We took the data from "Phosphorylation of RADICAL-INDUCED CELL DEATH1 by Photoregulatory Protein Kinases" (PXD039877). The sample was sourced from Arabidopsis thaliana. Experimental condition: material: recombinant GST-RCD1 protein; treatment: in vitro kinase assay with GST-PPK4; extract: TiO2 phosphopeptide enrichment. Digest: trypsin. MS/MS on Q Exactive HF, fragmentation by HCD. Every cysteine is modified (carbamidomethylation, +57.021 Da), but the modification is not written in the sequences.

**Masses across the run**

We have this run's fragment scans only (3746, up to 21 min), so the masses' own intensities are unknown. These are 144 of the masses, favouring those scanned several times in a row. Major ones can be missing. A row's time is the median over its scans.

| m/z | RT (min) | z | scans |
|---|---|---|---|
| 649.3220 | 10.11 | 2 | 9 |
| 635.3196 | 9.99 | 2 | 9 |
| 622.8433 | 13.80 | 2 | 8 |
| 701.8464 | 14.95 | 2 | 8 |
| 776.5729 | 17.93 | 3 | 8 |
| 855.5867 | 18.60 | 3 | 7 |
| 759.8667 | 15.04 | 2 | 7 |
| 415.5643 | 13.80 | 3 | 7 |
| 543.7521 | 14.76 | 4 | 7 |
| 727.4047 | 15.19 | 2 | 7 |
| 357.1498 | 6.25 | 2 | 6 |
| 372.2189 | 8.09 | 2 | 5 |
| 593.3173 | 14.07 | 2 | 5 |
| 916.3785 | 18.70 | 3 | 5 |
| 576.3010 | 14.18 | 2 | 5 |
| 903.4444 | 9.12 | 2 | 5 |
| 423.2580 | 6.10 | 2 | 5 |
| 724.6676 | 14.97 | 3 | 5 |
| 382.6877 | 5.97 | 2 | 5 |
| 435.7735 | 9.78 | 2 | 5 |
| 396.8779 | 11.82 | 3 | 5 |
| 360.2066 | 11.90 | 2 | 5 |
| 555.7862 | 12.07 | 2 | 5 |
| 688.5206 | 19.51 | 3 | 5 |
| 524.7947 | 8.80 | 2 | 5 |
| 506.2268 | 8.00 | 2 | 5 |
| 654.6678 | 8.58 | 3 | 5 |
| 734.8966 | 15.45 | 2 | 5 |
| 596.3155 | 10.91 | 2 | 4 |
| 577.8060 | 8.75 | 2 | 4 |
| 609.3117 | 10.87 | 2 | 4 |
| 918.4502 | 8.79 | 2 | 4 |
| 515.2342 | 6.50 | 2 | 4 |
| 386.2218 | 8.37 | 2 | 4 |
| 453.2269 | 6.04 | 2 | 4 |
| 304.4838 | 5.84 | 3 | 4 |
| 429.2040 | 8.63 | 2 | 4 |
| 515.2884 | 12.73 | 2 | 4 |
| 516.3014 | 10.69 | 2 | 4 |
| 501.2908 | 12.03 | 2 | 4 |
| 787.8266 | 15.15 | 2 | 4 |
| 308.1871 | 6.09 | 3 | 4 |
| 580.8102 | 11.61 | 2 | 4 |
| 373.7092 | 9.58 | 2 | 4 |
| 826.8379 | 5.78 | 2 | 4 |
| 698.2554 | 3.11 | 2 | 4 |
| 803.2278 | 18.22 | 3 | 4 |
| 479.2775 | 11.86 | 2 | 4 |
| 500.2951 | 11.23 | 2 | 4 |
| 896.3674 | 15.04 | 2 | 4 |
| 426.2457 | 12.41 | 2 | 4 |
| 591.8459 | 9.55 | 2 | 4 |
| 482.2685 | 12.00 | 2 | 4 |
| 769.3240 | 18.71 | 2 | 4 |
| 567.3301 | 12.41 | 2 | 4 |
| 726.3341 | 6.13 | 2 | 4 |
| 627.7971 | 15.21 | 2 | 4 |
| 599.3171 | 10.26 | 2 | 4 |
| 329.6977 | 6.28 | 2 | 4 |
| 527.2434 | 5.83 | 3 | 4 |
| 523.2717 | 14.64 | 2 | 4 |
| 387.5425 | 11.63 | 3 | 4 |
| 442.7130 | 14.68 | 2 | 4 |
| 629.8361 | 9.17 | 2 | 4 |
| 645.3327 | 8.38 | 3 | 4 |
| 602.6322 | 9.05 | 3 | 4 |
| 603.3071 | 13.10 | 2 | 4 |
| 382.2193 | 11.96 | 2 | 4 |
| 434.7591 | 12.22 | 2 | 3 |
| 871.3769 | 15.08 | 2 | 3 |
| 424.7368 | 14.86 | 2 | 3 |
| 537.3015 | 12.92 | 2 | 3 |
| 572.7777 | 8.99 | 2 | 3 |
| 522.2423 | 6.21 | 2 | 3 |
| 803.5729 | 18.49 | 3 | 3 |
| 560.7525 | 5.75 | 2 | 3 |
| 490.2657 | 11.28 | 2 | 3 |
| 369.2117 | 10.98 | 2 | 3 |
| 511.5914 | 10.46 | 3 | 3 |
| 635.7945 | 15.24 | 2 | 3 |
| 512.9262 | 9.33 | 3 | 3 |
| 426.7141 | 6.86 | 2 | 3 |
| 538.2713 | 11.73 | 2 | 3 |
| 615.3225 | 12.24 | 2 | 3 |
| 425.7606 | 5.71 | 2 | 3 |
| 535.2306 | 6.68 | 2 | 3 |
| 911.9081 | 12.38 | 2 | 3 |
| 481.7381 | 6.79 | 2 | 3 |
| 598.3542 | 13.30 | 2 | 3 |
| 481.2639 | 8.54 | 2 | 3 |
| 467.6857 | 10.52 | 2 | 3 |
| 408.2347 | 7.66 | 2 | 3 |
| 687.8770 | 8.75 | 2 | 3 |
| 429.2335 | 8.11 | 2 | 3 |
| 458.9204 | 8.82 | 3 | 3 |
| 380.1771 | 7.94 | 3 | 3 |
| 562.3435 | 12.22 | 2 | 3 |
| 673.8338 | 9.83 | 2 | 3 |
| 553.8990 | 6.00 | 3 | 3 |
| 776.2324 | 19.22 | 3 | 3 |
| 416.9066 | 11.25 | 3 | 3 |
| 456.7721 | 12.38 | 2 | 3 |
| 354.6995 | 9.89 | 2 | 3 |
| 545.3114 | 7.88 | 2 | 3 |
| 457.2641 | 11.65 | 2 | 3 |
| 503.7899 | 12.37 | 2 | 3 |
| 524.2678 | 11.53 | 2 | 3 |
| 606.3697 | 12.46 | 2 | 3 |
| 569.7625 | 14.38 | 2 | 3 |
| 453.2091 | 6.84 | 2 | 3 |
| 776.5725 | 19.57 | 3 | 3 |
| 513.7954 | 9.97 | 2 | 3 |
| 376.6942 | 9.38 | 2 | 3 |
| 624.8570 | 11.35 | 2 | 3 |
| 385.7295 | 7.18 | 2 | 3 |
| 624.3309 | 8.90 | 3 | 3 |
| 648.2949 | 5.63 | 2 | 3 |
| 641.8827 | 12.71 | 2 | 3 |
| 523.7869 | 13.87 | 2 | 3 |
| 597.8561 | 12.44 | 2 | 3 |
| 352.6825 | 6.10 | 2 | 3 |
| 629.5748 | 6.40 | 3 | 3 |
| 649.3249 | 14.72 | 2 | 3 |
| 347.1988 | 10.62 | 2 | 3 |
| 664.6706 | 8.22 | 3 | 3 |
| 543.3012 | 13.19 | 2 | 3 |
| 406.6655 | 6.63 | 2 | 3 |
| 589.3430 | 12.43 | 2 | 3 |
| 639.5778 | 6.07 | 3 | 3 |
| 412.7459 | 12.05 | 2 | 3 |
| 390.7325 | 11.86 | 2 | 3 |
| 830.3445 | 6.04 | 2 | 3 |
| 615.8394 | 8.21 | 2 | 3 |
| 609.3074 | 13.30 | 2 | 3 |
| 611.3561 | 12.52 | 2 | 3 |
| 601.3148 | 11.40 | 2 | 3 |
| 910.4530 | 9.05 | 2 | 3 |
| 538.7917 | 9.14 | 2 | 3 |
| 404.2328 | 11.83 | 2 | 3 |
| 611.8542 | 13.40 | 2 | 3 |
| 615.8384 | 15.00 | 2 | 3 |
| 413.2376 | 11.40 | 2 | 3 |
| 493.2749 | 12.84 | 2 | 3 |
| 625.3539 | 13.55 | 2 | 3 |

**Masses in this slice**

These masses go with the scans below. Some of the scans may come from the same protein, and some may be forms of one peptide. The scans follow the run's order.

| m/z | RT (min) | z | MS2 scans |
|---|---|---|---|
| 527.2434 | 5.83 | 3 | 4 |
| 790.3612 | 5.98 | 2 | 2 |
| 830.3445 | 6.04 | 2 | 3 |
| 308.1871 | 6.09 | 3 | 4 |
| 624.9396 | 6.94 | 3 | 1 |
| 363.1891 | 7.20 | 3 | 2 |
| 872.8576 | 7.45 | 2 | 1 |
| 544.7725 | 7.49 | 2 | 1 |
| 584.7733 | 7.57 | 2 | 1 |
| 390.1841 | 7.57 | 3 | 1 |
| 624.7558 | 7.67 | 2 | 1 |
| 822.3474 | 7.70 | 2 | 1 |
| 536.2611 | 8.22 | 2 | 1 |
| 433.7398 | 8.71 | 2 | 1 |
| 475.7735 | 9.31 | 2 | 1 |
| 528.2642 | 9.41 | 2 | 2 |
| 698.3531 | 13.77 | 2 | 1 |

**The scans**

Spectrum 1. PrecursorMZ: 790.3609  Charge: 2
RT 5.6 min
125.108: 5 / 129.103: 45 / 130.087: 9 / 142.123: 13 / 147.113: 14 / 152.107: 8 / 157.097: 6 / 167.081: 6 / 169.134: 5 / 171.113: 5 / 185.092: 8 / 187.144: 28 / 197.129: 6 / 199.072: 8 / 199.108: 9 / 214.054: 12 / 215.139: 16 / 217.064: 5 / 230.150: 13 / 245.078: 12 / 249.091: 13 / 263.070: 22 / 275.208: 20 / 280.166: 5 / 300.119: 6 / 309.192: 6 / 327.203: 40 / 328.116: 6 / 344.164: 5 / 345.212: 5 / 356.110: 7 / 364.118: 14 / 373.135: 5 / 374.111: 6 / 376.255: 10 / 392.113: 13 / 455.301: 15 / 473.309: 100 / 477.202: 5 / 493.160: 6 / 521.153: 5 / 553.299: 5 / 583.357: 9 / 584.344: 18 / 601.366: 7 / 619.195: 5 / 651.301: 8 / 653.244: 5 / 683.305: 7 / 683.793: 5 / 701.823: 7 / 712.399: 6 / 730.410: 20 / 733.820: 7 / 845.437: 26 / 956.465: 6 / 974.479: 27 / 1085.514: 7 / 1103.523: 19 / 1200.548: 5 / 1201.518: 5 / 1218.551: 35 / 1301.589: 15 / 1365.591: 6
ID: LTM[+15.9949]DEEDEQPTKK
Estimated confidence: 99%
From: non-specific serine/threonine protein kinase (AT9943_LOCUS7689, A0A7G2EDA2)
Peak assignments: 129.103 y1-H2O, 130.087 y1-NH3, 147.113 y1, 171.113 internal-PT-CO, 187.144 a2, 197.129 b2-H2O, 199.108 internal-PT, 215.139 b2, 230.150 internal-TK, 245.078 internal-DE, 249.091 internal-TM[+15.9949], 263.070 internal-M[+15.9949]D, 275.208 y2, 309.192 internal-PTK-H2O, 327.203 internal-PTK, 344.164 b3-H2O, 364.118 internal-TM[+15.9949]D, 373.135 internal-DEQ, 376.255 y3, 392.113 internal-M[+15.9949]DE, 455.301 y4-H2O, 473.309 y4, 477.202 b4, 493.160 internal-TM[+15.9949]DE, 521.153 internal-M[+15.9949]DEE, 583.357 y5-H2O, 584.344 y5-NH3, 601.366 y5, 701.823 y12-CH4SO 2+, 712.399 y6-H2O, 730.410 y6, 733.820 y12 2+, 845.437 y7, 956.465 y8-H2O, 974.479 y8, 1085.514 y9-H2O, 1103.523 y9, 1200.548 y10-H2O, 1201.518 y10-NH3, 1218.551 y10, 1301.589 y11-CH4SO, 1365.591 y11

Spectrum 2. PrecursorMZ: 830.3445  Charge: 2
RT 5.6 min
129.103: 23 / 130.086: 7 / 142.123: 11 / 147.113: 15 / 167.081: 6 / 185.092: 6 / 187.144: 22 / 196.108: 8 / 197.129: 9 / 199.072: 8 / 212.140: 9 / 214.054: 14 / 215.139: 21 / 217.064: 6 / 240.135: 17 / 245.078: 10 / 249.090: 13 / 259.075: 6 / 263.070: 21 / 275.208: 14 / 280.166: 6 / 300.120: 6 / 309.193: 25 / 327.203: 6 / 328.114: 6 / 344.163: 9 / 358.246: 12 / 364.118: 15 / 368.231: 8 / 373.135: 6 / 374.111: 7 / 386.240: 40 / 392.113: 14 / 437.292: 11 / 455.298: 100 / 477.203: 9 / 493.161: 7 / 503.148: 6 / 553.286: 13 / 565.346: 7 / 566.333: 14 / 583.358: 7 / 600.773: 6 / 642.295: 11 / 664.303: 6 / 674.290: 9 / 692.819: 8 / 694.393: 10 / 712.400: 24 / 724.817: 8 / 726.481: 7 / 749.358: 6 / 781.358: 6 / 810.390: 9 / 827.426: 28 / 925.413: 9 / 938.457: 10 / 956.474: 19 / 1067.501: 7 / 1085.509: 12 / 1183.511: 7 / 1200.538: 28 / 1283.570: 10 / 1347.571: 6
Against scan 1, the neutral mass is about 79.97 Da heavier. Shared peaks include scan 1's b2, b4, y1 and y2. Moved by the same mass: scan 1's y6 to 810.390, y7 to 925.413, y9 to 1183.511.
ID: LTM[+15.9949]DEEDEQPT[+79.9663]KK
Estimated confidence: 99%
From: non-specific serine/threonine protein kinase (AT9943_LOCUS7689, A0A7G2EDA2)
Peak assignments: 129.103 y1-H2O, 130.086 y1-NH3, 147.113 y1, 187.144 a2, 197.129 b2-H2O, 215.139 b2, 245.078 internal-DE, 249.090 internal-TM[+15.9949], 263.070 internal-M[+15.9949]D, 275.208 y2, 344.163 b3-H2O, 358.246 y3-H3PO4, 364.118 internal-TM[+15.9949]D, 373.135 internal-DEQ, 392.113 internal-M[+15.9949]DE, 455.298 y4-H3PO4, 477.203 b4, 493.161 internal-TM[+15.9949]DE, 583.358 y5-H3PO4, 600.773 y10-H3PO4 2+, 664.303 y5-NH3, 674.290 y11-H3PO4 2+, 712.400 y6-H3PO4, 724.817 y12-H3PO4 2+, 781.358 precursor-H3PO4 2+, 810.390 y6, 827.426 y7-H3PO4, 925.413 y7, 956.474 y8-H3PO4, 1085.509 y9-H3PO4, 1183.511 y9, 1200.538 y10-H3PO4, 1347.571 y11-H3PO4

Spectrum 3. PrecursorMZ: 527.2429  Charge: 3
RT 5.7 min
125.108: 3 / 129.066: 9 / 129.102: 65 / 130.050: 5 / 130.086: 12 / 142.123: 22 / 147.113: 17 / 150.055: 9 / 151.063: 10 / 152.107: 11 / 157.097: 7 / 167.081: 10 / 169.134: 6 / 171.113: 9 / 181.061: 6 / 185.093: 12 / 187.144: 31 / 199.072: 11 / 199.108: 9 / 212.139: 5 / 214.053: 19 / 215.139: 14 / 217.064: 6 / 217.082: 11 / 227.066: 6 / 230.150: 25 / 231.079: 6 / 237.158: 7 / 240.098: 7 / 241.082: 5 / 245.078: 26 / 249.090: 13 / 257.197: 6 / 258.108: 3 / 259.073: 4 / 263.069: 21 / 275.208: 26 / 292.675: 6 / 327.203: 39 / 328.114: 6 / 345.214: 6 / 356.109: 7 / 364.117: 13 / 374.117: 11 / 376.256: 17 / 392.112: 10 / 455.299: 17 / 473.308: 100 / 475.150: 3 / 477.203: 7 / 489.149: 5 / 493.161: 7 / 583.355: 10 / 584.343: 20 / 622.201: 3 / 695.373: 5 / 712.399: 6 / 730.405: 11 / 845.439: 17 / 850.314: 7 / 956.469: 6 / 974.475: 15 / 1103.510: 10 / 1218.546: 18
The same neutral mass as scan 1, at another charge and at about the same time. The peaks in common include scan 1's y1, y2, y3, y4, y6, y7, y8 and y10.
ID: LTM[+15.9949]DEEDEQPTKK
Estimated confidence: 99%
From: non-specific serine/threonine protein kinase (AT9943_LOCUS7689, A0A7G2EDA2)
Peak assignments: 129.102 y1-H2O, 130.086 y1-NH3, 147.113 y1, 171.113 internal-PT-CO, 187.144 a2, 199.108 internal-PT, 212.139 internal-TK-H2O, 215.139 b2, 217.082 internal-DE-CO, 227.066 internal-DE-H2O, 230.150 internal-TK, 231.079 internal-TM[+15.9949]-H2O, 237.158 y4 2+, 240.098 internal-EQ-H2O, 245.078 internal-DE, 249.090 internal-TM[+15.9949], 257.197 y2-H2O, 258.108 internal-EQ, 263.069 internal-M[+15.9949]D, 275.208 y2, 292.675 y5-NH3 2+, 327.203 internal-PTK, 356.109 internal-DEE-H2O, 364.117 internal-TM[+15.9949]D, 374.117 internal-DEE, 376.256 y3, 392.112 internal-M[+15.9949]DE, 455.299 y4-H2O, 473.308 y4, 477.203 b4, 489.149 internal-DEED, 493.161 internal-TM[+15.9949]DE, 583.355 y5-H2O, 584.343 y5-NH3, 712.399 y6-H2O, 730.405 y6, 845.439 y7, 850.314 b7, 956.469 y8-H2O, 974.475 y8, 1218.546 y10

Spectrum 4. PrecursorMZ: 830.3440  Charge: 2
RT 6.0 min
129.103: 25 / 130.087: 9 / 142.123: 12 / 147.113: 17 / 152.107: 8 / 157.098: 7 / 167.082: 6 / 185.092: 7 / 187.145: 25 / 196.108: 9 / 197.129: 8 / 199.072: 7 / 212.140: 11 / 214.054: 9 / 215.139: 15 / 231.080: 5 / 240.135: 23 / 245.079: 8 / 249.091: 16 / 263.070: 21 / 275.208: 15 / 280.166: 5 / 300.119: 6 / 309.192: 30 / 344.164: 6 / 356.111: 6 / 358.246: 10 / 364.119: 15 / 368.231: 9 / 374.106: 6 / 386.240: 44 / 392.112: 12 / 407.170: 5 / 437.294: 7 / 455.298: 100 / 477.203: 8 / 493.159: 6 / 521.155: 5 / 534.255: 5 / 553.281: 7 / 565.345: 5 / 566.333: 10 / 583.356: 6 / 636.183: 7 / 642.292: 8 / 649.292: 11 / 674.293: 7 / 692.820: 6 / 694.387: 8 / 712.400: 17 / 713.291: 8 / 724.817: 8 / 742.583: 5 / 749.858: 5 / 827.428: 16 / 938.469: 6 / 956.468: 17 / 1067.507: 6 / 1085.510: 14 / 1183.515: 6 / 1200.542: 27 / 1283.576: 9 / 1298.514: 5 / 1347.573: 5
The same precursor as scan 2 and at about the same time. Recurring here: that scan's b2, b4, y1 and y2.
ID: LTM[+15.9949]DEEDEQPT[+79.9663]KK
Estimated confidence: 99%
From: non-specific serine/threonine protein kinase (AT9943_LOCUS7689, A0A7G2EDA2)
Peak assignments: 129.103 y1-H2O, 130.087 y1-NH3, 147.113 y1, 187.145 a2, 197.129 b2-H2O, 215.139 b2, 231.080 internal-TM[+15.9949]-H2O, 245.079 internal-DE, 249.091 internal-TM[+15.9949], 263.070 internal-M[+15.9949]D, 275.208 y2, 344.164 b3-H2O, 358.246 y3-H3PO4, 364.119 internal-TM[+15.9949]D, 392.112 internal-M[+15.9949]DE, 407.170 internal-PT[+79.9663]K, 455.298 y4-H3PO4, 477.203 b4, 493.159 internal-TM[+15.9949]DE, 521.155 internal-M[+15.9949]DEE, 553.281 y4, 583.356 y5-H3PO4, 674.293 y11-H3PO4 2+, 712.400 y6-H3PO4, 724.817 y12-H3PO4 2+, 827.428 y7-H3PO4, 956.468 y8-H3PO4, 1085.510 y9-H3PO4, 1200.542 y10-H3PO4, 1298.514 y10, 1347.573 y11-H3PO4

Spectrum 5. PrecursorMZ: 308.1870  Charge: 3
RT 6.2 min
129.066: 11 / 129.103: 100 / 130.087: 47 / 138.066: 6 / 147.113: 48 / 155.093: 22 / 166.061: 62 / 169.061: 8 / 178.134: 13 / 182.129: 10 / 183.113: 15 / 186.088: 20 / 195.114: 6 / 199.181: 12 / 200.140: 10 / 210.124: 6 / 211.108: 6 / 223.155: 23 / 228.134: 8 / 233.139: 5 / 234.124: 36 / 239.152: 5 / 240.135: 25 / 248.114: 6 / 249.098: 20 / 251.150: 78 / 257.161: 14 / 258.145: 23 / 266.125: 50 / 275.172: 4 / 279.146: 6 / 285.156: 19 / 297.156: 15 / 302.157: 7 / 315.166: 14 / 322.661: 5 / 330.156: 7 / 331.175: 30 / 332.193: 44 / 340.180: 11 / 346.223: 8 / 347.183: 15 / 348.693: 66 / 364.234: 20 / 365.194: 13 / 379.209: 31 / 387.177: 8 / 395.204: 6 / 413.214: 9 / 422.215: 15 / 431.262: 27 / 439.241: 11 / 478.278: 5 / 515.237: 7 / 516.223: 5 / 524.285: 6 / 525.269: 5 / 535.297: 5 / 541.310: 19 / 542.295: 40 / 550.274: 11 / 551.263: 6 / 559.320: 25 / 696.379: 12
ID: LIHQVGQK
Estimated confidence: 99%
From: non-specific serine/threonine protein kinase (AT9943_LOCUS7689, A0A7G2EDA2)
Peak assignments: 129.103 y1-H2O, 130.087 y1-NH3, 147.113 y1, 199.181 a2, 257.161 y2-H2O, 258.145 y2-NH3, 275.172 y2, 285.156 internal-QVG, 315.166 y3-NH3, 332.193 y3, 340.180 y6-NH3 2+, 346.223 b3-H2O, 348.693 y6 2+, 364.234 b3, 365.194 internal-HQV, 379.209 internal-IHQ, 413.214 internal-QVGQ, 422.215 internal-HQVG, 431.262 y4, 478.278 internal-IHQV, 542.295 y5-NH3, 559.320 y5, 696.379 y6

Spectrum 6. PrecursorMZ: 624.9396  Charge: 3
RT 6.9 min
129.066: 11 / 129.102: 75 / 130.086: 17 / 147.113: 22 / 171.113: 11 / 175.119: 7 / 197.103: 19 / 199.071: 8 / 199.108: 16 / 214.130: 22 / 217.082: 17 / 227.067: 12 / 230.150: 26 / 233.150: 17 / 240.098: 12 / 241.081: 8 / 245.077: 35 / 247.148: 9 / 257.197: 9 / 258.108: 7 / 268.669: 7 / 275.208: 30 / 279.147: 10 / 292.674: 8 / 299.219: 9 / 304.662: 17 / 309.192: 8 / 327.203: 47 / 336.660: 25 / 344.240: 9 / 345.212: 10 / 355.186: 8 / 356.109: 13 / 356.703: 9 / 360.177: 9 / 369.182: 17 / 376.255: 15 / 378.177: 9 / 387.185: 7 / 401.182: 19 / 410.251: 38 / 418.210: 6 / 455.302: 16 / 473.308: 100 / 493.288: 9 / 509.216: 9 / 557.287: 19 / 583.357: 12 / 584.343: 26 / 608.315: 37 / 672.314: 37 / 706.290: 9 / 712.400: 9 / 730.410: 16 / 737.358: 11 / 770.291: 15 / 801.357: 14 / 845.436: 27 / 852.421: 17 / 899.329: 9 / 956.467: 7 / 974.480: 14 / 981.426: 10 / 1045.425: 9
Against scan 1, this peptide measures about 293.09 Da heavier. The peaks in common include scan 1's y1, y2, y3, y4, y6, y7 and y8. Shifted by that mass: that scan's b4 to 770.291 (b6 here).
ID: GRLT[+79.9663]M[+15.9949]DEEDEQPTKK
Estimated confidence: 98%
From: non-specific serine/threonine protein kinase (AT9943_LOCUS7689, A0A7G2EDA2)
Peak assignments: 129.102 y1-H2O, 130.086 y1-NH3, 147.113 y1, 171.113 internal-PT-CO, 197.103 b2-NH3, 199.108 internal-PT, 214.130 b2, 217.082 internal-DE-CO, 227.067 internal-DE-H2O, 230.150 internal-TK, 240.098 internal-EQ-H2O, 245.077 internal-DE, 257.197 y2-H2O, 258.108 internal-EQ, 275.208 y2, 279.147 b5-H3PO4 2+, 292.674 y5-NH3 2+, 299.219 a3, 309.192 internal-PTK-H2O, 327.203 internal-PTK, 336.660 b6-H3PO4 2+, 356.703 y6-H2O 2+, 376.255 y3, 401.182 b7-H3PO4 2+, 410.251 b4-H3PO4, 455.302 y4-H2O, 473.308 y4, 557.287 b5-H3PO4, 583.357 y5-H2O, 584.343 y5-NH3, 672.314 b6-H3PO4, 706.290 b6-CH4SO, 712.400 y6-H2O, 730.410 y6, 770.291 b6, 801.357 b7-H3PO4, 845.436 y7, 899.329 b7, 956.467 y8-H2O, 974.480 y8, 1045.425 b9-H3PO4

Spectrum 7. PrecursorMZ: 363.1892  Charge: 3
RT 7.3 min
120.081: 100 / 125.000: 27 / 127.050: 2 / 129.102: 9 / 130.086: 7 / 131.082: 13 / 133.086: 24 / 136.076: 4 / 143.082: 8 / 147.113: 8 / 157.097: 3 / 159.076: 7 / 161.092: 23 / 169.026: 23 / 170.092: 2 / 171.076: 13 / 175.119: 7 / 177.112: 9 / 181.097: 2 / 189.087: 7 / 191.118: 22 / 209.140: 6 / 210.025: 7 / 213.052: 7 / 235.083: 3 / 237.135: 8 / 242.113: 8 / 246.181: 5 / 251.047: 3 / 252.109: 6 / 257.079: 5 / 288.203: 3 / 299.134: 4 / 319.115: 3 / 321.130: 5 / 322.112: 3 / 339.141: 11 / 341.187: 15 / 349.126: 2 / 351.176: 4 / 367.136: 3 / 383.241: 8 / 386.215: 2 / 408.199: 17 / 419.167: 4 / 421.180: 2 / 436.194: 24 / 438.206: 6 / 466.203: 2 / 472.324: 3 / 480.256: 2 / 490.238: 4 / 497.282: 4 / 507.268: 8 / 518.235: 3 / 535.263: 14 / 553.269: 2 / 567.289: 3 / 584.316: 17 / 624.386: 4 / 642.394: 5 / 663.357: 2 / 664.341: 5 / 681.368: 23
ID: TSAFPSNHVK
Estimated confidence: 99%
From: non-specific serine/threonine protein kinase (AT9943_LOCUS7689, A0A7G2EDA2)
Peak assignments: 120.081 F immonium, 129.102 y1-H2O, 130.086 y1-NH3, 131.082 internal-SA-CO, 147.113 y1, 159.076 internal-SA, 161.092 a2, 171.076 b2-H2O, 189.087 b2, 209.140 internal-HV-CO, 237.135 internal-HV, 242.113 b3-H2O, 246.181 y2, 252.109 internal-NH, 299.134 internal-PSN, 321.130 internal-SNH-H2O, 339.141 internal-SNH, 341.187 y6 2+, 351.176 internal-NHV, 383.241 y3, 436.194 internal-PSNH, 438.206 internal-SNHV, 480.256 y4-NH3, 497.282 y4, 535.263 internal-PSNHV, 567.289 y5-NH3, 584.316 y5, 663.357 y6-H2O, 664.341 y6-NH3, 681.368 y6

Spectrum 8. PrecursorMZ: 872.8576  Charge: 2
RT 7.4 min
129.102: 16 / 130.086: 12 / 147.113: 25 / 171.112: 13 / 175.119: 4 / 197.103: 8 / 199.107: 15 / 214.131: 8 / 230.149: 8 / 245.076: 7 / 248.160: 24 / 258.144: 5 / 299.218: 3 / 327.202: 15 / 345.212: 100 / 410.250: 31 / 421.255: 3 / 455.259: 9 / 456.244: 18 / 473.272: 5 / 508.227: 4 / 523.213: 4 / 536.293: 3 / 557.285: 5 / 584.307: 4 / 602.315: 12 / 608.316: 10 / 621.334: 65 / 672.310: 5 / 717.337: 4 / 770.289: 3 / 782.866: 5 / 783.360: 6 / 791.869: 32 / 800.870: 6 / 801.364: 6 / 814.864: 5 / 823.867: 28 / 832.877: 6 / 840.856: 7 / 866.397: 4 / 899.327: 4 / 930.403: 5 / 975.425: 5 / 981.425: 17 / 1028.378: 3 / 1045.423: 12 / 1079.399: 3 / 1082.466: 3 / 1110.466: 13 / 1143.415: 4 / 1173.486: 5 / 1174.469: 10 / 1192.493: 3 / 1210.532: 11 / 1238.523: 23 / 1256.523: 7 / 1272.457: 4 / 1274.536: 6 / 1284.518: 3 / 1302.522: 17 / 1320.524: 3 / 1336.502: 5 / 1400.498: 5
Relative to scan 6, this peptide measures about 128.10 Da lighter. Recurring here: scan 6's b2, b6, b7 and y1. Moved by the same mass: scan 6's y3 to 248.160 (y2 here), y4 to 345.212 (y3 here), y6 to 602.315 (y5 here), y7 to 717.337 (y6 here).
ID: GRLT[+79.9663]M[+15.9949]DEEDEQPTK
Estimated confidence: 99%
From: non-specific serine/threonine protein kinase (AT9943_LOCUS7689, A0A7G2EDA2)
Peak assignments: 129.102 y1-H2O, 130.086 y1-NH3, 147.113 y1, 171.112 internal-PT-CO, 197.103 b2-NH3, 199.107 internal-PT, 214.131 b2, 230.149 y2-H2O, 245.076 internal-DE, 248.160 y2, 299.218 a3, 327.202 y3-H2O, 345.212 y3, 410.250 b4-H3PO4, 455.259 y4-H2O, 456.244 y4-NH3, 473.272 y4, 508.227 b4, 523.213 b9-H3PO4 2+, 557.285 b5-H3PO4, 584.307 y5-H2O, 602.315 y5, 672.310 b6-H3PO4, 717.337 y6, 770.289 b6, 801.364 b7-H3PO4, 823.867 precursor-H3PO4 2+, 840.856 precursor-CH4SO 2+, 899.327 b7, 930.403 b8-H3PO4, 975.425 y8, 1028.378 b8, 1045.423 b9-H3PO4, 1079.399 b9-CH4SO, 1143.415 b9, 1173.486 y10-CH4SO, 1174.469 b10-H3PO4, 1272.457 b10, 1302.522 b11-H3PO4, 1320.524 y11-H3PO4, 1336.502 b11-CH4SO, 1400.498 b11

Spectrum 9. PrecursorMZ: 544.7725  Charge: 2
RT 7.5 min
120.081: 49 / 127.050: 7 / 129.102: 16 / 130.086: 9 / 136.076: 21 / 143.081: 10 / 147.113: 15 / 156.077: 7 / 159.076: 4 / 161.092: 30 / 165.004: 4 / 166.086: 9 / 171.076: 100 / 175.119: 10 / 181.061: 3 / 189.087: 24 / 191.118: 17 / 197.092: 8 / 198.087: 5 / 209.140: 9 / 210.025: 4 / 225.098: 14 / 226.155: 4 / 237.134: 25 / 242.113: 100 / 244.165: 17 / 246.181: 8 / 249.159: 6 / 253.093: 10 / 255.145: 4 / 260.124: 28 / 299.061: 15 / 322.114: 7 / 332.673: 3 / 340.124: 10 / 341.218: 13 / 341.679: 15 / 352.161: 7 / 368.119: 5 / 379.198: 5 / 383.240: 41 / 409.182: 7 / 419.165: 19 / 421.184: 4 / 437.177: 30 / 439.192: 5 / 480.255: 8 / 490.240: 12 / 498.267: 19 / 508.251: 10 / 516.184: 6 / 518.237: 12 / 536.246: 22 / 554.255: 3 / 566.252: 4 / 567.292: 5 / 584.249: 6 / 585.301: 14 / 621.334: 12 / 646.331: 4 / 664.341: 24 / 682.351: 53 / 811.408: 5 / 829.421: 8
Compared with scan 7, the neutral mass is about 0.98 Da heavier. The peaks in common include scan 7's b2, y1, y2 and y3. Moved by the same mass, divided by the ion's charge: that scan's y4 to 498.267, y5 to 585.301, y6 to 682.351, y6 2+ to 341.679.
ID: TSAFPSN[+0.9840]HVK
Estimated confidence: 99%
From: non-specific serine/threonine protein kinase (AT9943_LOCUS7689, A0A7G2EDA2)
Peak assignments: 120.081 F immonium, 129.102 y1-H2O, 130.086 y1-NH3, 147.113 y1, 159.076 internal-SA, 161.092 a2, 171.076 b2-H2O, 189.087 b2, 209.140 internal-HV-CO, 225.098 internal-N[+0.9840]H-CO, 237.134 internal-HV, 242.113 b3-H2O, 246.181 y2, 253.093 internal-N[+0.9840]H, 260.124 b3, 322.114 internal-SN[+0.9840]H-H2O, 332.673 y6-H2O 2+, 340.124 internal-SN[+0.9840]H, 341.679 y6 2+, 352.161 internal-N[+0.9840]HV, 383.240 y3, 437.177 internal-PSN[+0.9840]H, 439.192 internal-SN[+0.9840]HV, 480.255 y4-H2O, 498.267 y4, 536.246 internal-PSN[+0.9840]HV, 567.292 y5-H2O, 585.301 y5, 664.341 y6-H2O, 682.351 y6, 811.408 y7-H2O, 829.421 y7

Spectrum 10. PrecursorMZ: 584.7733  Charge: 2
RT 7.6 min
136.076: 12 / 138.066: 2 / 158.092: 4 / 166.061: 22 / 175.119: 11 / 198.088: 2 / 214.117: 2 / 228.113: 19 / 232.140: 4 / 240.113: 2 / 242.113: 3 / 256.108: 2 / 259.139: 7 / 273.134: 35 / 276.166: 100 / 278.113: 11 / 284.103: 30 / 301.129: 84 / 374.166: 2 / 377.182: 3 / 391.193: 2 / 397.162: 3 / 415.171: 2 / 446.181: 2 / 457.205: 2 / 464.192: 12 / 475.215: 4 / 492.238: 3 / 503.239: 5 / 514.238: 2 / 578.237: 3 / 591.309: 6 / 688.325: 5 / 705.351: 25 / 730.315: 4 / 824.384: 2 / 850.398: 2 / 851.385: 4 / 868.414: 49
ID: YHYNVTDTR
Estimated confidence: 99%
From: non-specific serine/threonine protein kinase (AT9943_LOCUS7689, A0A7G2EDA2)
Peak assignments: 136.076 Y immonium, 158.092 y1-NH3, 175.119 y1, 214.117 internal-NV, 259.139 y2-NH3, 273.134 a2, 276.166 y2, 278.113 internal-YN, 301.129 b2, 374.166 y3-NH3, 377.182 internal-YNV, 391.193 y3, 415.171 internal-HYN, 446.181 b3-H2O, 464.192 b3, 475.215 y4-NH3, 492.238 y4, 503.239 y8 2+, 514.238 internal-HYNV, 578.237 b4, 591.309 y5, 688.325 y6-NH3, 705.351 y6, 850.398 y7-H2O, 851.385 y7-NH3, 868.414 y7

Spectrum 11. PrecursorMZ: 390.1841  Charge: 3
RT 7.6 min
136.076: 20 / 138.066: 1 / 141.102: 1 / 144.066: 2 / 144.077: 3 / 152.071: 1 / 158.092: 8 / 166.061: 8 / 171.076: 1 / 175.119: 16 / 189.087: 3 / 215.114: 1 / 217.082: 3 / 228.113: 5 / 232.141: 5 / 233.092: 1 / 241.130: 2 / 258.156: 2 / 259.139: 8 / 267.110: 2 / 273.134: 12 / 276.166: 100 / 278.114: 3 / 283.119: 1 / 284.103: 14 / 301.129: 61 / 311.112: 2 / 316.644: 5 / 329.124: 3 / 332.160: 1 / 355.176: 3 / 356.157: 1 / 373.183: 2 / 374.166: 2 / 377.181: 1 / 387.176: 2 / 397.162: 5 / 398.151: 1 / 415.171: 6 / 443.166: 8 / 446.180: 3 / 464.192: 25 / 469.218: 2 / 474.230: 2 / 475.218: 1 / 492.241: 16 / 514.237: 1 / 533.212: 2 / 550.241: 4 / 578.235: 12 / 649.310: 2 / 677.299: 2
Same neutral mass as scan 10, in a different charge state and at about the same time. The peaks in common include scan 10's b2, b3, b4, y1, y2 and y4.
ID: YHYNVTDTR
Estimated confidence: 99%
From: non-specific serine/threonine protein kinase (AT9943_LOCUS7689, A0A7G2EDA2)
Peak assignments: 136.076 Y immonium, 158.092 y1-NH3, 175.119 y1, 189.087 internal-TD-CO, 217.082 internal-TD, 258.156 y2-H2O, 259.139 y2-NH3, 273.134 a2, 276.166 y2, 278.114 internal-YN, 283.119 b2-H2O, 301.129 b2, 373.183 y3-H2O, 374.166 y3-NH3, 377.181 internal-YNV, 415.171 internal-HYN, 446.180 b3-H2O, 464.192 b3, 474.230 y4-H2O, 475.218 y4-NH3, 492.241 y4, 514.237 internal-HYNV, 550.241 a4, 578.235 b4, 649.310 a5, 677.299 b5

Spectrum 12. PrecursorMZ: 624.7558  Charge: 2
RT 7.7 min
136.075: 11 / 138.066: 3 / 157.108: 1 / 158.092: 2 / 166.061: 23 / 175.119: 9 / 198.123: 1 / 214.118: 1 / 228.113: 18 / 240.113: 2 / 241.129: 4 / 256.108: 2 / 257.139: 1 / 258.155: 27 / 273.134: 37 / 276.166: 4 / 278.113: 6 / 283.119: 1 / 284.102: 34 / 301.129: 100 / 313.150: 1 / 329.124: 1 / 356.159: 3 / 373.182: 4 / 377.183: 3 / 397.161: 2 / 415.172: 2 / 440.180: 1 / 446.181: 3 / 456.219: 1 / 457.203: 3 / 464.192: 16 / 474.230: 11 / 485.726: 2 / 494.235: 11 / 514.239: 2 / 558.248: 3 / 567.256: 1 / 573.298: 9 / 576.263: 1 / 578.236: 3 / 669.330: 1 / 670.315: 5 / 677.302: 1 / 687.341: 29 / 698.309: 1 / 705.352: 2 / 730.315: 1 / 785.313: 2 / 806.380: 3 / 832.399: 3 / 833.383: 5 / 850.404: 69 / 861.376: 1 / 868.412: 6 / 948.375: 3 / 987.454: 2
Relative to scan 10, the neutral mass is about 79.97 Da heavier. Shared peaks include scan 10's b2, b3, b4 and y1. Shifted by that mass: scan 10's y6 to 785.313, y7 to 948.375.
ID: YHYNVTDT[+79.9663]R
Estimated confidence: 55%
Other candidates: YHYNVT[+79.9663]DTR - 40%
From: non-specific serine/threonine protein kinase (AT9943_LOCUS7689, A0A7G2EDA2)
Peak assignments for the leading candidate: 136.075 Y immonium, 157.108 y1-H2O, 158.092 y1-NH3, 175.119 y1, 214.118 internal-NV, 258.155 y2-H3PO4, 273.134 a2, 278.113 internal-YN, 283.119 b2-H2O, 301.129 b2, 373.182 y3-H3PO4, 377.183 internal-YNV, 415.172 internal-HYN, 446.181 b3-H2O, 464.192 b3, 474.230 y4-H3PO4, 494.235 y8-H3PO4 2+, 514.239 internal-HYNV, 573.298 y5-H3PO4, 578.236 b4, 677.302 b5, 687.341 y6-H3PO4, 785.313 y6, 850.404 y7-H3PO4, 948.375 y7, 987.454 y8-H3PO4

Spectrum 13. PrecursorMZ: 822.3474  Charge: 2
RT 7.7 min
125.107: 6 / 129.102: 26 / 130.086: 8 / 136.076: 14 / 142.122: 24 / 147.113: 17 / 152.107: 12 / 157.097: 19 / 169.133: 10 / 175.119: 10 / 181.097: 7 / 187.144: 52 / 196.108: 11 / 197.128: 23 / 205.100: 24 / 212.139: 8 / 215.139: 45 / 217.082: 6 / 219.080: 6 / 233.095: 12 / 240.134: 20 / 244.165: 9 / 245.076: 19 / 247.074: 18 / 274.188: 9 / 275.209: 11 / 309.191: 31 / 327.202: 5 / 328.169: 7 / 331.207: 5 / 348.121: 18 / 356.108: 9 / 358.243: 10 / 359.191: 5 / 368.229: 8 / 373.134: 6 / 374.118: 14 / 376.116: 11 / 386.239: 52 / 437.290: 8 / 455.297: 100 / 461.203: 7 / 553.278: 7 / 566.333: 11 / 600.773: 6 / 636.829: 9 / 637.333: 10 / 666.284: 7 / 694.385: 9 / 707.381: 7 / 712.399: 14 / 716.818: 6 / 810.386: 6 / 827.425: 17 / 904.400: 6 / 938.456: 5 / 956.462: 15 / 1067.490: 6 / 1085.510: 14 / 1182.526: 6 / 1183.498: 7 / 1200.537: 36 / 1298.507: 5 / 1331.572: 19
Relative to scan 4, the neutral mass is about 15.99 Da lighter. Shared peaks include that scan's b2, y1, y2, y4 and y10. Shifted by that mass: that scan's b4 to 461.203.
ID: LTMDEEDEQPT[+79.9663]KK
Estimated confidence: 99%
From: non-specific serine/threonine protein kinase (AT9943_LOCUS7689, A0A7G2EDA2)
Peak assignments: 129.102 y1-H2O, 130.086 y1-NH3, 147.113 y1, 187.144 a2, 197.128 b2-H2O, 205.100 internal-TM-CO, 215.139 b2, 217.082 internal-DE-CO, 219.080 internal-MD-CO, 233.095 internal-TM, 245.076 internal-DE, 247.074 internal-MD, 275.209 y2, 328.169 b3-H2O, 348.121 internal-TMD, 356.108 internal-DEE-H2O, 358.243 y3-H3PO4, 373.134 internal-DEQ, 374.118 internal-DEE, 376.116 internal-MDE, 455.297 y4-H3PO4, 461.203 b4, 553.278 y4, 600.773 y10-H3PO4 2+, 666.284 y11-H3PO4 2+, 712.399 y6-H3PO4, 716.818 y12-H3PO4 2+, 810.386 y6, 827.425 y7-H3PO4, 956.462 y8-H3PO4, 1085.510 y9-H3PO4, 1183.498 y9, 1200.537 y10-H3PO4, 1298.507 y10, 1331.572 y11-H3PO4

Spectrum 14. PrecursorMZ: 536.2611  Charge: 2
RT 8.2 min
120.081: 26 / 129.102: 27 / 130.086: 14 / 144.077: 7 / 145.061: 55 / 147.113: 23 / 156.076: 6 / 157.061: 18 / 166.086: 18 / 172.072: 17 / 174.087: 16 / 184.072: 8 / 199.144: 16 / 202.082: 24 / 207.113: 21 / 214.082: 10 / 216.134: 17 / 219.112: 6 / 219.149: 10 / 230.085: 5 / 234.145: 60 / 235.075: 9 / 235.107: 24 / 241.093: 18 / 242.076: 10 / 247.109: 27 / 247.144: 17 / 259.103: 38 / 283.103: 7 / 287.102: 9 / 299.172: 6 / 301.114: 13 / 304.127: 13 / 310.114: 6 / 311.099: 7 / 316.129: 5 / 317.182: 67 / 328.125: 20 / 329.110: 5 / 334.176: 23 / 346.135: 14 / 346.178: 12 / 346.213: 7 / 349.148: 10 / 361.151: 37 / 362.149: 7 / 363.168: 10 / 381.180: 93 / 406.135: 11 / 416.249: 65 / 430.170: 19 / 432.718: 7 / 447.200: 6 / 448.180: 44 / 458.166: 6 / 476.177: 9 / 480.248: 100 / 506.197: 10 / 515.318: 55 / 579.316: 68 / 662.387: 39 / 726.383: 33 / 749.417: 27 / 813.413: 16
ID: SGNSFVVM[+15.9949]SK
Estimated confidence: 99%
From: non-specific serine/threonine protein kinase (AT9943_LOCUS7689, A0A7G2EDA2)
Peak assignments: 120.081 F immonium, 129.102 y1-H2O, 130.086 y1-NH3, 144.077 internal-GN-CO, 145.061 b2, 147.113 y1, 172.072 internal-GN, 174.087 internal-NS-CO, 184.072 internal-NS-H2O, 199.144 internal-VV, 202.082 internal-NS, 207.113 internal-SF-CO, 216.134 y2-H2O, 219.149 internal-FV-CO, 234.145 y2, 235.075 internal-M[+15.9949]S, 235.107 internal-SF, 241.093 b3-H2O, 242.076 b3-NH3, 247.109 internal-VM[+15.9949], 247.144 internal-FV, 259.103 b3, 317.182 y3-CH4SO, 328.125 b4-H2O, 329.110 b4-NH3, 334.176 internal-SFV, 346.135 b4, 346.178 internal-VVM[+15.9949], 346.213 internal-FVV, 349.148 internal-NSF, 363.168 y3-H2O, 381.180 y3, 416.249 y4-CH4SO, 476.177 b5-NH3, 480.248 y4, 515.318 y5-CH4SO, 579.316 y5, 662.387 y6-CH4SO, 726.383 y6, 749.417 y7-CH4SO, 813.413 y7

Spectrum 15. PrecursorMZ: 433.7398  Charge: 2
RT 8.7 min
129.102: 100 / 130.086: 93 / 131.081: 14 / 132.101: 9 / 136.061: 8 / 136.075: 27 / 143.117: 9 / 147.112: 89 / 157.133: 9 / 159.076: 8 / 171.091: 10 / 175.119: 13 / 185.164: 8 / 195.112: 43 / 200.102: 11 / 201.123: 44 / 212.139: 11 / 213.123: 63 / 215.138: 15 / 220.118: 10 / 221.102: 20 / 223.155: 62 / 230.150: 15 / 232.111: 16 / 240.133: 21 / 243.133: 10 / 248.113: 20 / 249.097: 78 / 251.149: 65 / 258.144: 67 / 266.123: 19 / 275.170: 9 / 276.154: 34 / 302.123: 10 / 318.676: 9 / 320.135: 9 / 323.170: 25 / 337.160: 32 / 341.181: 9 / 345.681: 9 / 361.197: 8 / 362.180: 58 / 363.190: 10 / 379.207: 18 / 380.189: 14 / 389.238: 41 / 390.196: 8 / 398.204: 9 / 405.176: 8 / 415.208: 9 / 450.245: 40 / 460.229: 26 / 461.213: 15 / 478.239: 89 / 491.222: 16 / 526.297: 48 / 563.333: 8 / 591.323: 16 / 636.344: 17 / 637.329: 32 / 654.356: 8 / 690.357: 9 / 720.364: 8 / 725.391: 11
ID: [+27.9949]-LAQHIEK
Estimated confidence: 85%
Other candidates: anything else - 15%
From: non-specific serine/threonine protein kinase (AT9943_LOCUS7689, A0A7G2EDA2)
Peak assignments: 129.102 y1-H2O, 130.086 y1-NH3, 147.112 y1, 195.112 b2-H2O, 200.102 internal-AQ, 213.123 b2, 215.138 internal-IE-CO, 223.155 internal-HI-CO, 243.133 internal-IE, 251.149 internal-HI, 258.144 y2-H2O, 266.123 internal-QH, 276.154 y2, 318.676 y5-H2O 2+, 323.170 b3-H2O, 337.160 internal-AQH, 341.181 b3, 362.180 internal-HIE-H2O, 379.207 internal-QHI, 380.189 internal-HIE, 389.238 y3, 450.245 a4, 460.229 b4-H2O, 461.213 b4-NH3, 478.239 b4, 526.297 y4, 591.323 b5, 636.344 y5-H2O, 637.329 y5-NH3, 654.356 y5, 720.364 b6, 725.391 y6

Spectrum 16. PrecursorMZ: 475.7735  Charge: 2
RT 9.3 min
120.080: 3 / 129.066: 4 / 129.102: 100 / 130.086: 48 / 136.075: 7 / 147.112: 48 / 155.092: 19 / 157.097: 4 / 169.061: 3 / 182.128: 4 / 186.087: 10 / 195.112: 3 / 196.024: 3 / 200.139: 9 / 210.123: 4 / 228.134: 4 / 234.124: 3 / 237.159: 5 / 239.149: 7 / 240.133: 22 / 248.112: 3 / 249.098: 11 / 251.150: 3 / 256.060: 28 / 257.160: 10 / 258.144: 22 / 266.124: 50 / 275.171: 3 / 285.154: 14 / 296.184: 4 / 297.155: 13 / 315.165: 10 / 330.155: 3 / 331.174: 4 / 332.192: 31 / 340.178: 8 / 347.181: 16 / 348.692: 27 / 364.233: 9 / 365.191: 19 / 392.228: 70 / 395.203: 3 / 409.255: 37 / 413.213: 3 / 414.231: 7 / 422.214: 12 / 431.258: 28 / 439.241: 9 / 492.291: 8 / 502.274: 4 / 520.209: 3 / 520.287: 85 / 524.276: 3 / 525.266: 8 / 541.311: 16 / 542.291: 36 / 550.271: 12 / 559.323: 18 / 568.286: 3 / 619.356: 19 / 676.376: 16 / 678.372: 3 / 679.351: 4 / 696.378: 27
Relative to scan 5, the neutral mass is about 27.99 Da heavier. The peaks in common include scan 5's y1, y2, y3, y4, y5, y6 and y6 2+. Shifted by that mass: that scan's b3 to 392.228.
ID: [+27.9949]-LIHQVGQK
Estimated confidence: 90%
From: non-specific serine/threonine protein kinase (AT9943_LOCUS7689, A0A7G2EDA2)
Peak assignments: 129.102 y1-H2O, 130.086 y1-NH3, 147.112 y1, 157.097 internal-VG, 186.087 internal-GQ, 200.139 internal-QV-CO, 228.134 internal-QV, 237.159 b2-H2O, 251.150 internal-IH, 257.160 y2-H2O, 258.144 y2-NH3, 266.124 internal-HQ, 275.171 y2, 285.154 internal-QVG, 315.165 y3-NH3, 332.192 y3, 340.178 y6-NH3 2+, 348.692 y6 2+, 364.233 a3, 365.191 internal-HQV, 392.228 b3, 413.213 internal-QVGQ, 414.231 y4-NH3, 422.214 internal-HQVG, 431.258 y4, 492.291 a4, 502.274 b4-H2O, 520.287 b4, 542.291 y5-NH3, 559.323 y5, 619.356 b5, 676.376 b6, 679.351 y6-NH3, 696.378 y6

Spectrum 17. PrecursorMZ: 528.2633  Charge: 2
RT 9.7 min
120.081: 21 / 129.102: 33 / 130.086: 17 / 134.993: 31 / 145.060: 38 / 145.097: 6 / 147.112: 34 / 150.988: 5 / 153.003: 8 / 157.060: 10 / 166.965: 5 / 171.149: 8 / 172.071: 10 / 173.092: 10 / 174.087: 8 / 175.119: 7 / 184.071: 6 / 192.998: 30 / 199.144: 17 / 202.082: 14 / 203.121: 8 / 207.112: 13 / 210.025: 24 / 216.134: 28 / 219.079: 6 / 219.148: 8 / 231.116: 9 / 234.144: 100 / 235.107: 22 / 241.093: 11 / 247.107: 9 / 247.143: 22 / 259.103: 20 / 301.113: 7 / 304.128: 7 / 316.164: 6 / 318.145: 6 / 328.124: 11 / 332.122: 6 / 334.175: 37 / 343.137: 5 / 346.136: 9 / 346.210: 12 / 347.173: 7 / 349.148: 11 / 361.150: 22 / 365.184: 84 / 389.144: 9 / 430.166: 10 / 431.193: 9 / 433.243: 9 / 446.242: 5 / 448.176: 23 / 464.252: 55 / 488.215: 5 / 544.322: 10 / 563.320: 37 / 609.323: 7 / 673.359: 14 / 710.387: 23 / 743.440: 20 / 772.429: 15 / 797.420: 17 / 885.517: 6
Relative to scan 14, the neutral mass is about 16.00 Da lighter. Recurring here: that scan's b2, b3, b4, y1 and y2. Shifted by that mass: scan 14's y3 to 365.184, y4 to 464.252, y5 to 563.320, y6 to 710.387, y7 to 797.420.
ID: SGNSFVVMSK
Estimated confidence: 99%
From: non-specific serine/threonine protein kinase (AT9943_LOCUS7689, A0A7G2EDA2)
Peak assignments: 120.081 F immonium, 129.102 y1-H2O, 130.086 y1-NH3, 145.060 b2, 147.112 y1, 171.149 internal-VV-CO, 172.071 internal-GN, 174.087 internal-NS-CO, 184.071 internal-NS-H2O, 199.144 internal-VV, 202.082 internal-NS, 203.121 internal-VM-CO, 207.112 internal-SF-CO, 216.134 y2-H2O, 219.079 internal-MS, 219.148 internal-FV-CO, 231.116 internal-VM, 234.144 y2, 235.107 internal-SF, 241.093 b3-H2O, 247.143 internal-FV, 259.103 b3, 316.164 internal-SFV-H2O, 318.145 internal-VMS, 328.124 b4-H2O, 334.175 internal-SFV, 346.136 b4, 346.210 internal-FVV, 347.173 y3-H2O, 349.148 internal-NSF, 365.184 y3, 433.243 internal-SFVV, 446.242 y4-H2O, 464.252 y4, 563.320 y5, 710.387 y6, 797.420 y7

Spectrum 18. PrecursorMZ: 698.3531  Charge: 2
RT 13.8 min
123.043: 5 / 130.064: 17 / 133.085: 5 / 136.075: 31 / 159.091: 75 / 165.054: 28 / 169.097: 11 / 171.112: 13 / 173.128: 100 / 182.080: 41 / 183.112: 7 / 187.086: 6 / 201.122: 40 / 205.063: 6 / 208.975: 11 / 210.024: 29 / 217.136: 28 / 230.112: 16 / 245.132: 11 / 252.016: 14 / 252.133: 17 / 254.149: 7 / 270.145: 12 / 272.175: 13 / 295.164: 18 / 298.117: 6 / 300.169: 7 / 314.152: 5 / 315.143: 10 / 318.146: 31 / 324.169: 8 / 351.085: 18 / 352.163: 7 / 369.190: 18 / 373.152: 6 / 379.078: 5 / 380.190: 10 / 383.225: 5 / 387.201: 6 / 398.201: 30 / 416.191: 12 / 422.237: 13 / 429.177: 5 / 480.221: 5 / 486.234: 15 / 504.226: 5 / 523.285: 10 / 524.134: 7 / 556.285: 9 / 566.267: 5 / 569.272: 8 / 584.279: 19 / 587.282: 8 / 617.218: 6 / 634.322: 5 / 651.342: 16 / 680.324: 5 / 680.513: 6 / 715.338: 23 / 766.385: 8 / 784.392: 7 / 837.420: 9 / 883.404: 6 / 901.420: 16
ID: LGM[+15.9949]PATQWISIY
Estimated confidence: 99%
From: non-specific serine/threonine protein kinase (AT9943_LOCUS7689, A0A7G2EDA2)
Peak assignments: 136.075 Y immonium, 159.091 W immonium, 171.112 b2, 182.080 y1, 252.133 internal-PAT-H2O, 254.149 b3-CH4SO, 270.145 internal-PAT, 295.164 y2, 318.146 b3, 369.190 internal-WIS-H2O, 373.152 internal-GM[+15.9949]PA, 387.201 internal-WIS, 398.201 internal-PATQ, 416.191 internal-TQW, 422.237 b5-CH4SO, 486.234 b5, 523.285 b6-CH4SO, 569.272 b6-H2O, 584.279 internal-PATQW, 587.282 b6, 651.342 b7-CH4SO, 715.338 b7, 837.420 b8-CH4SO, 883.404 b8-H2O, 901.420 b8

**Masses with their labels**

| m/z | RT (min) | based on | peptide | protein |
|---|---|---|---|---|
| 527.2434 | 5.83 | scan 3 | LTM[+15.9949]DEEDEQPTKK | non-specific serine/threonine protein kinase (A0A7G2EDA2) |
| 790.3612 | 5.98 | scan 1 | LTM[+15.9949]DEEDEQPTKK | non-specific serine/threonine protein kinase (A0A7G2EDA2) |
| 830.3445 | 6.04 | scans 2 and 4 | LTM[+15.9949]DEEDEQPT[+79.9663]KK | non-specific serine/threonine protein kinase (A0A7G2EDA2) |
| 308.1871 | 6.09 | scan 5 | LIHQVGQK | non-specific serine/threonine protein kinase (A0A7G2EDA2) |
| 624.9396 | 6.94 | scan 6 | GRLT[+79.9663]M[+15.9949]DEEDEQPTKK | non-specific serine/threonine protein kinase (A0A7G2EDA2) |
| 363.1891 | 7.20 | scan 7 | TSAFPSNHVK | non-specific serine/threonine protein kinase (A0A7G2EDA2) |
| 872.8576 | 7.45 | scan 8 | GRLT[+79.9663]M[+15.9949]DEEDEQPTK | non-specific serine/threonine protein kinase (A0A7G2EDA2) |
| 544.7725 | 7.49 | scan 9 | TSAFPSN[+0.9840]HVK | non-specific serine/threonine protein kinase (A0A7G2EDA2) |
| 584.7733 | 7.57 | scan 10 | YHYNVTDTR | non-specific serine/threonine protein kinase (A0A7G2EDA2) |
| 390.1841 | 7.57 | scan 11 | YHYNVTDTR | non-specific serine/threonine protein kinase (A0A7G2EDA2) |
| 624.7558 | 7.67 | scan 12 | YHYNVTDT[+79.9663]R (site uncertain) | non-specific serine/threonine protein kinase (A0A7G2EDA2) |
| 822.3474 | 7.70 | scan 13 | LTMDEEDEQPT[+79.9663]KK | non-specific serine/threonine protein kinase (A0A7G2EDA2) |
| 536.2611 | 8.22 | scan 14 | SGNSFVVM[+15.9949]SK | non-specific serine/threonine protein kinase (A0A7G2EDA2) |
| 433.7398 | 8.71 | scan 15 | [+27.9949]-LAQHIEK | non-specific serine/threonine protein kinase (A0A7G2EDA2) |
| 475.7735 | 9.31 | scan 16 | [+27.9949]-LIHQVGQK | non-specific serine/threonine protein kinase (A0A7G2EDA2) |
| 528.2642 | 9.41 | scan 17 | SGNSFVVMSK | non-specific serine/threonine protein kinase (A0A7G2EDA2) |
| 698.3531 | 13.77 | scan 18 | LGM[+15.9949]PATQWISIY | non-specific serine/threonine protein kinase (A0A7G2EDA2) |

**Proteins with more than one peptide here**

- Scans 1, 2, 3, 4, 5, 6, 7, 8, 9, 10, 11, 12, 13, 14, 15, 16, 17 and 18: 9 peptides of non-specific serine/threonine protein kinase (AT9943_LOCUS7689, A0A7G2EDA2). These scans cover residues 449-456, 458-472, 475-486, 496-511, 574-583 and 690-699 of its 718 residues.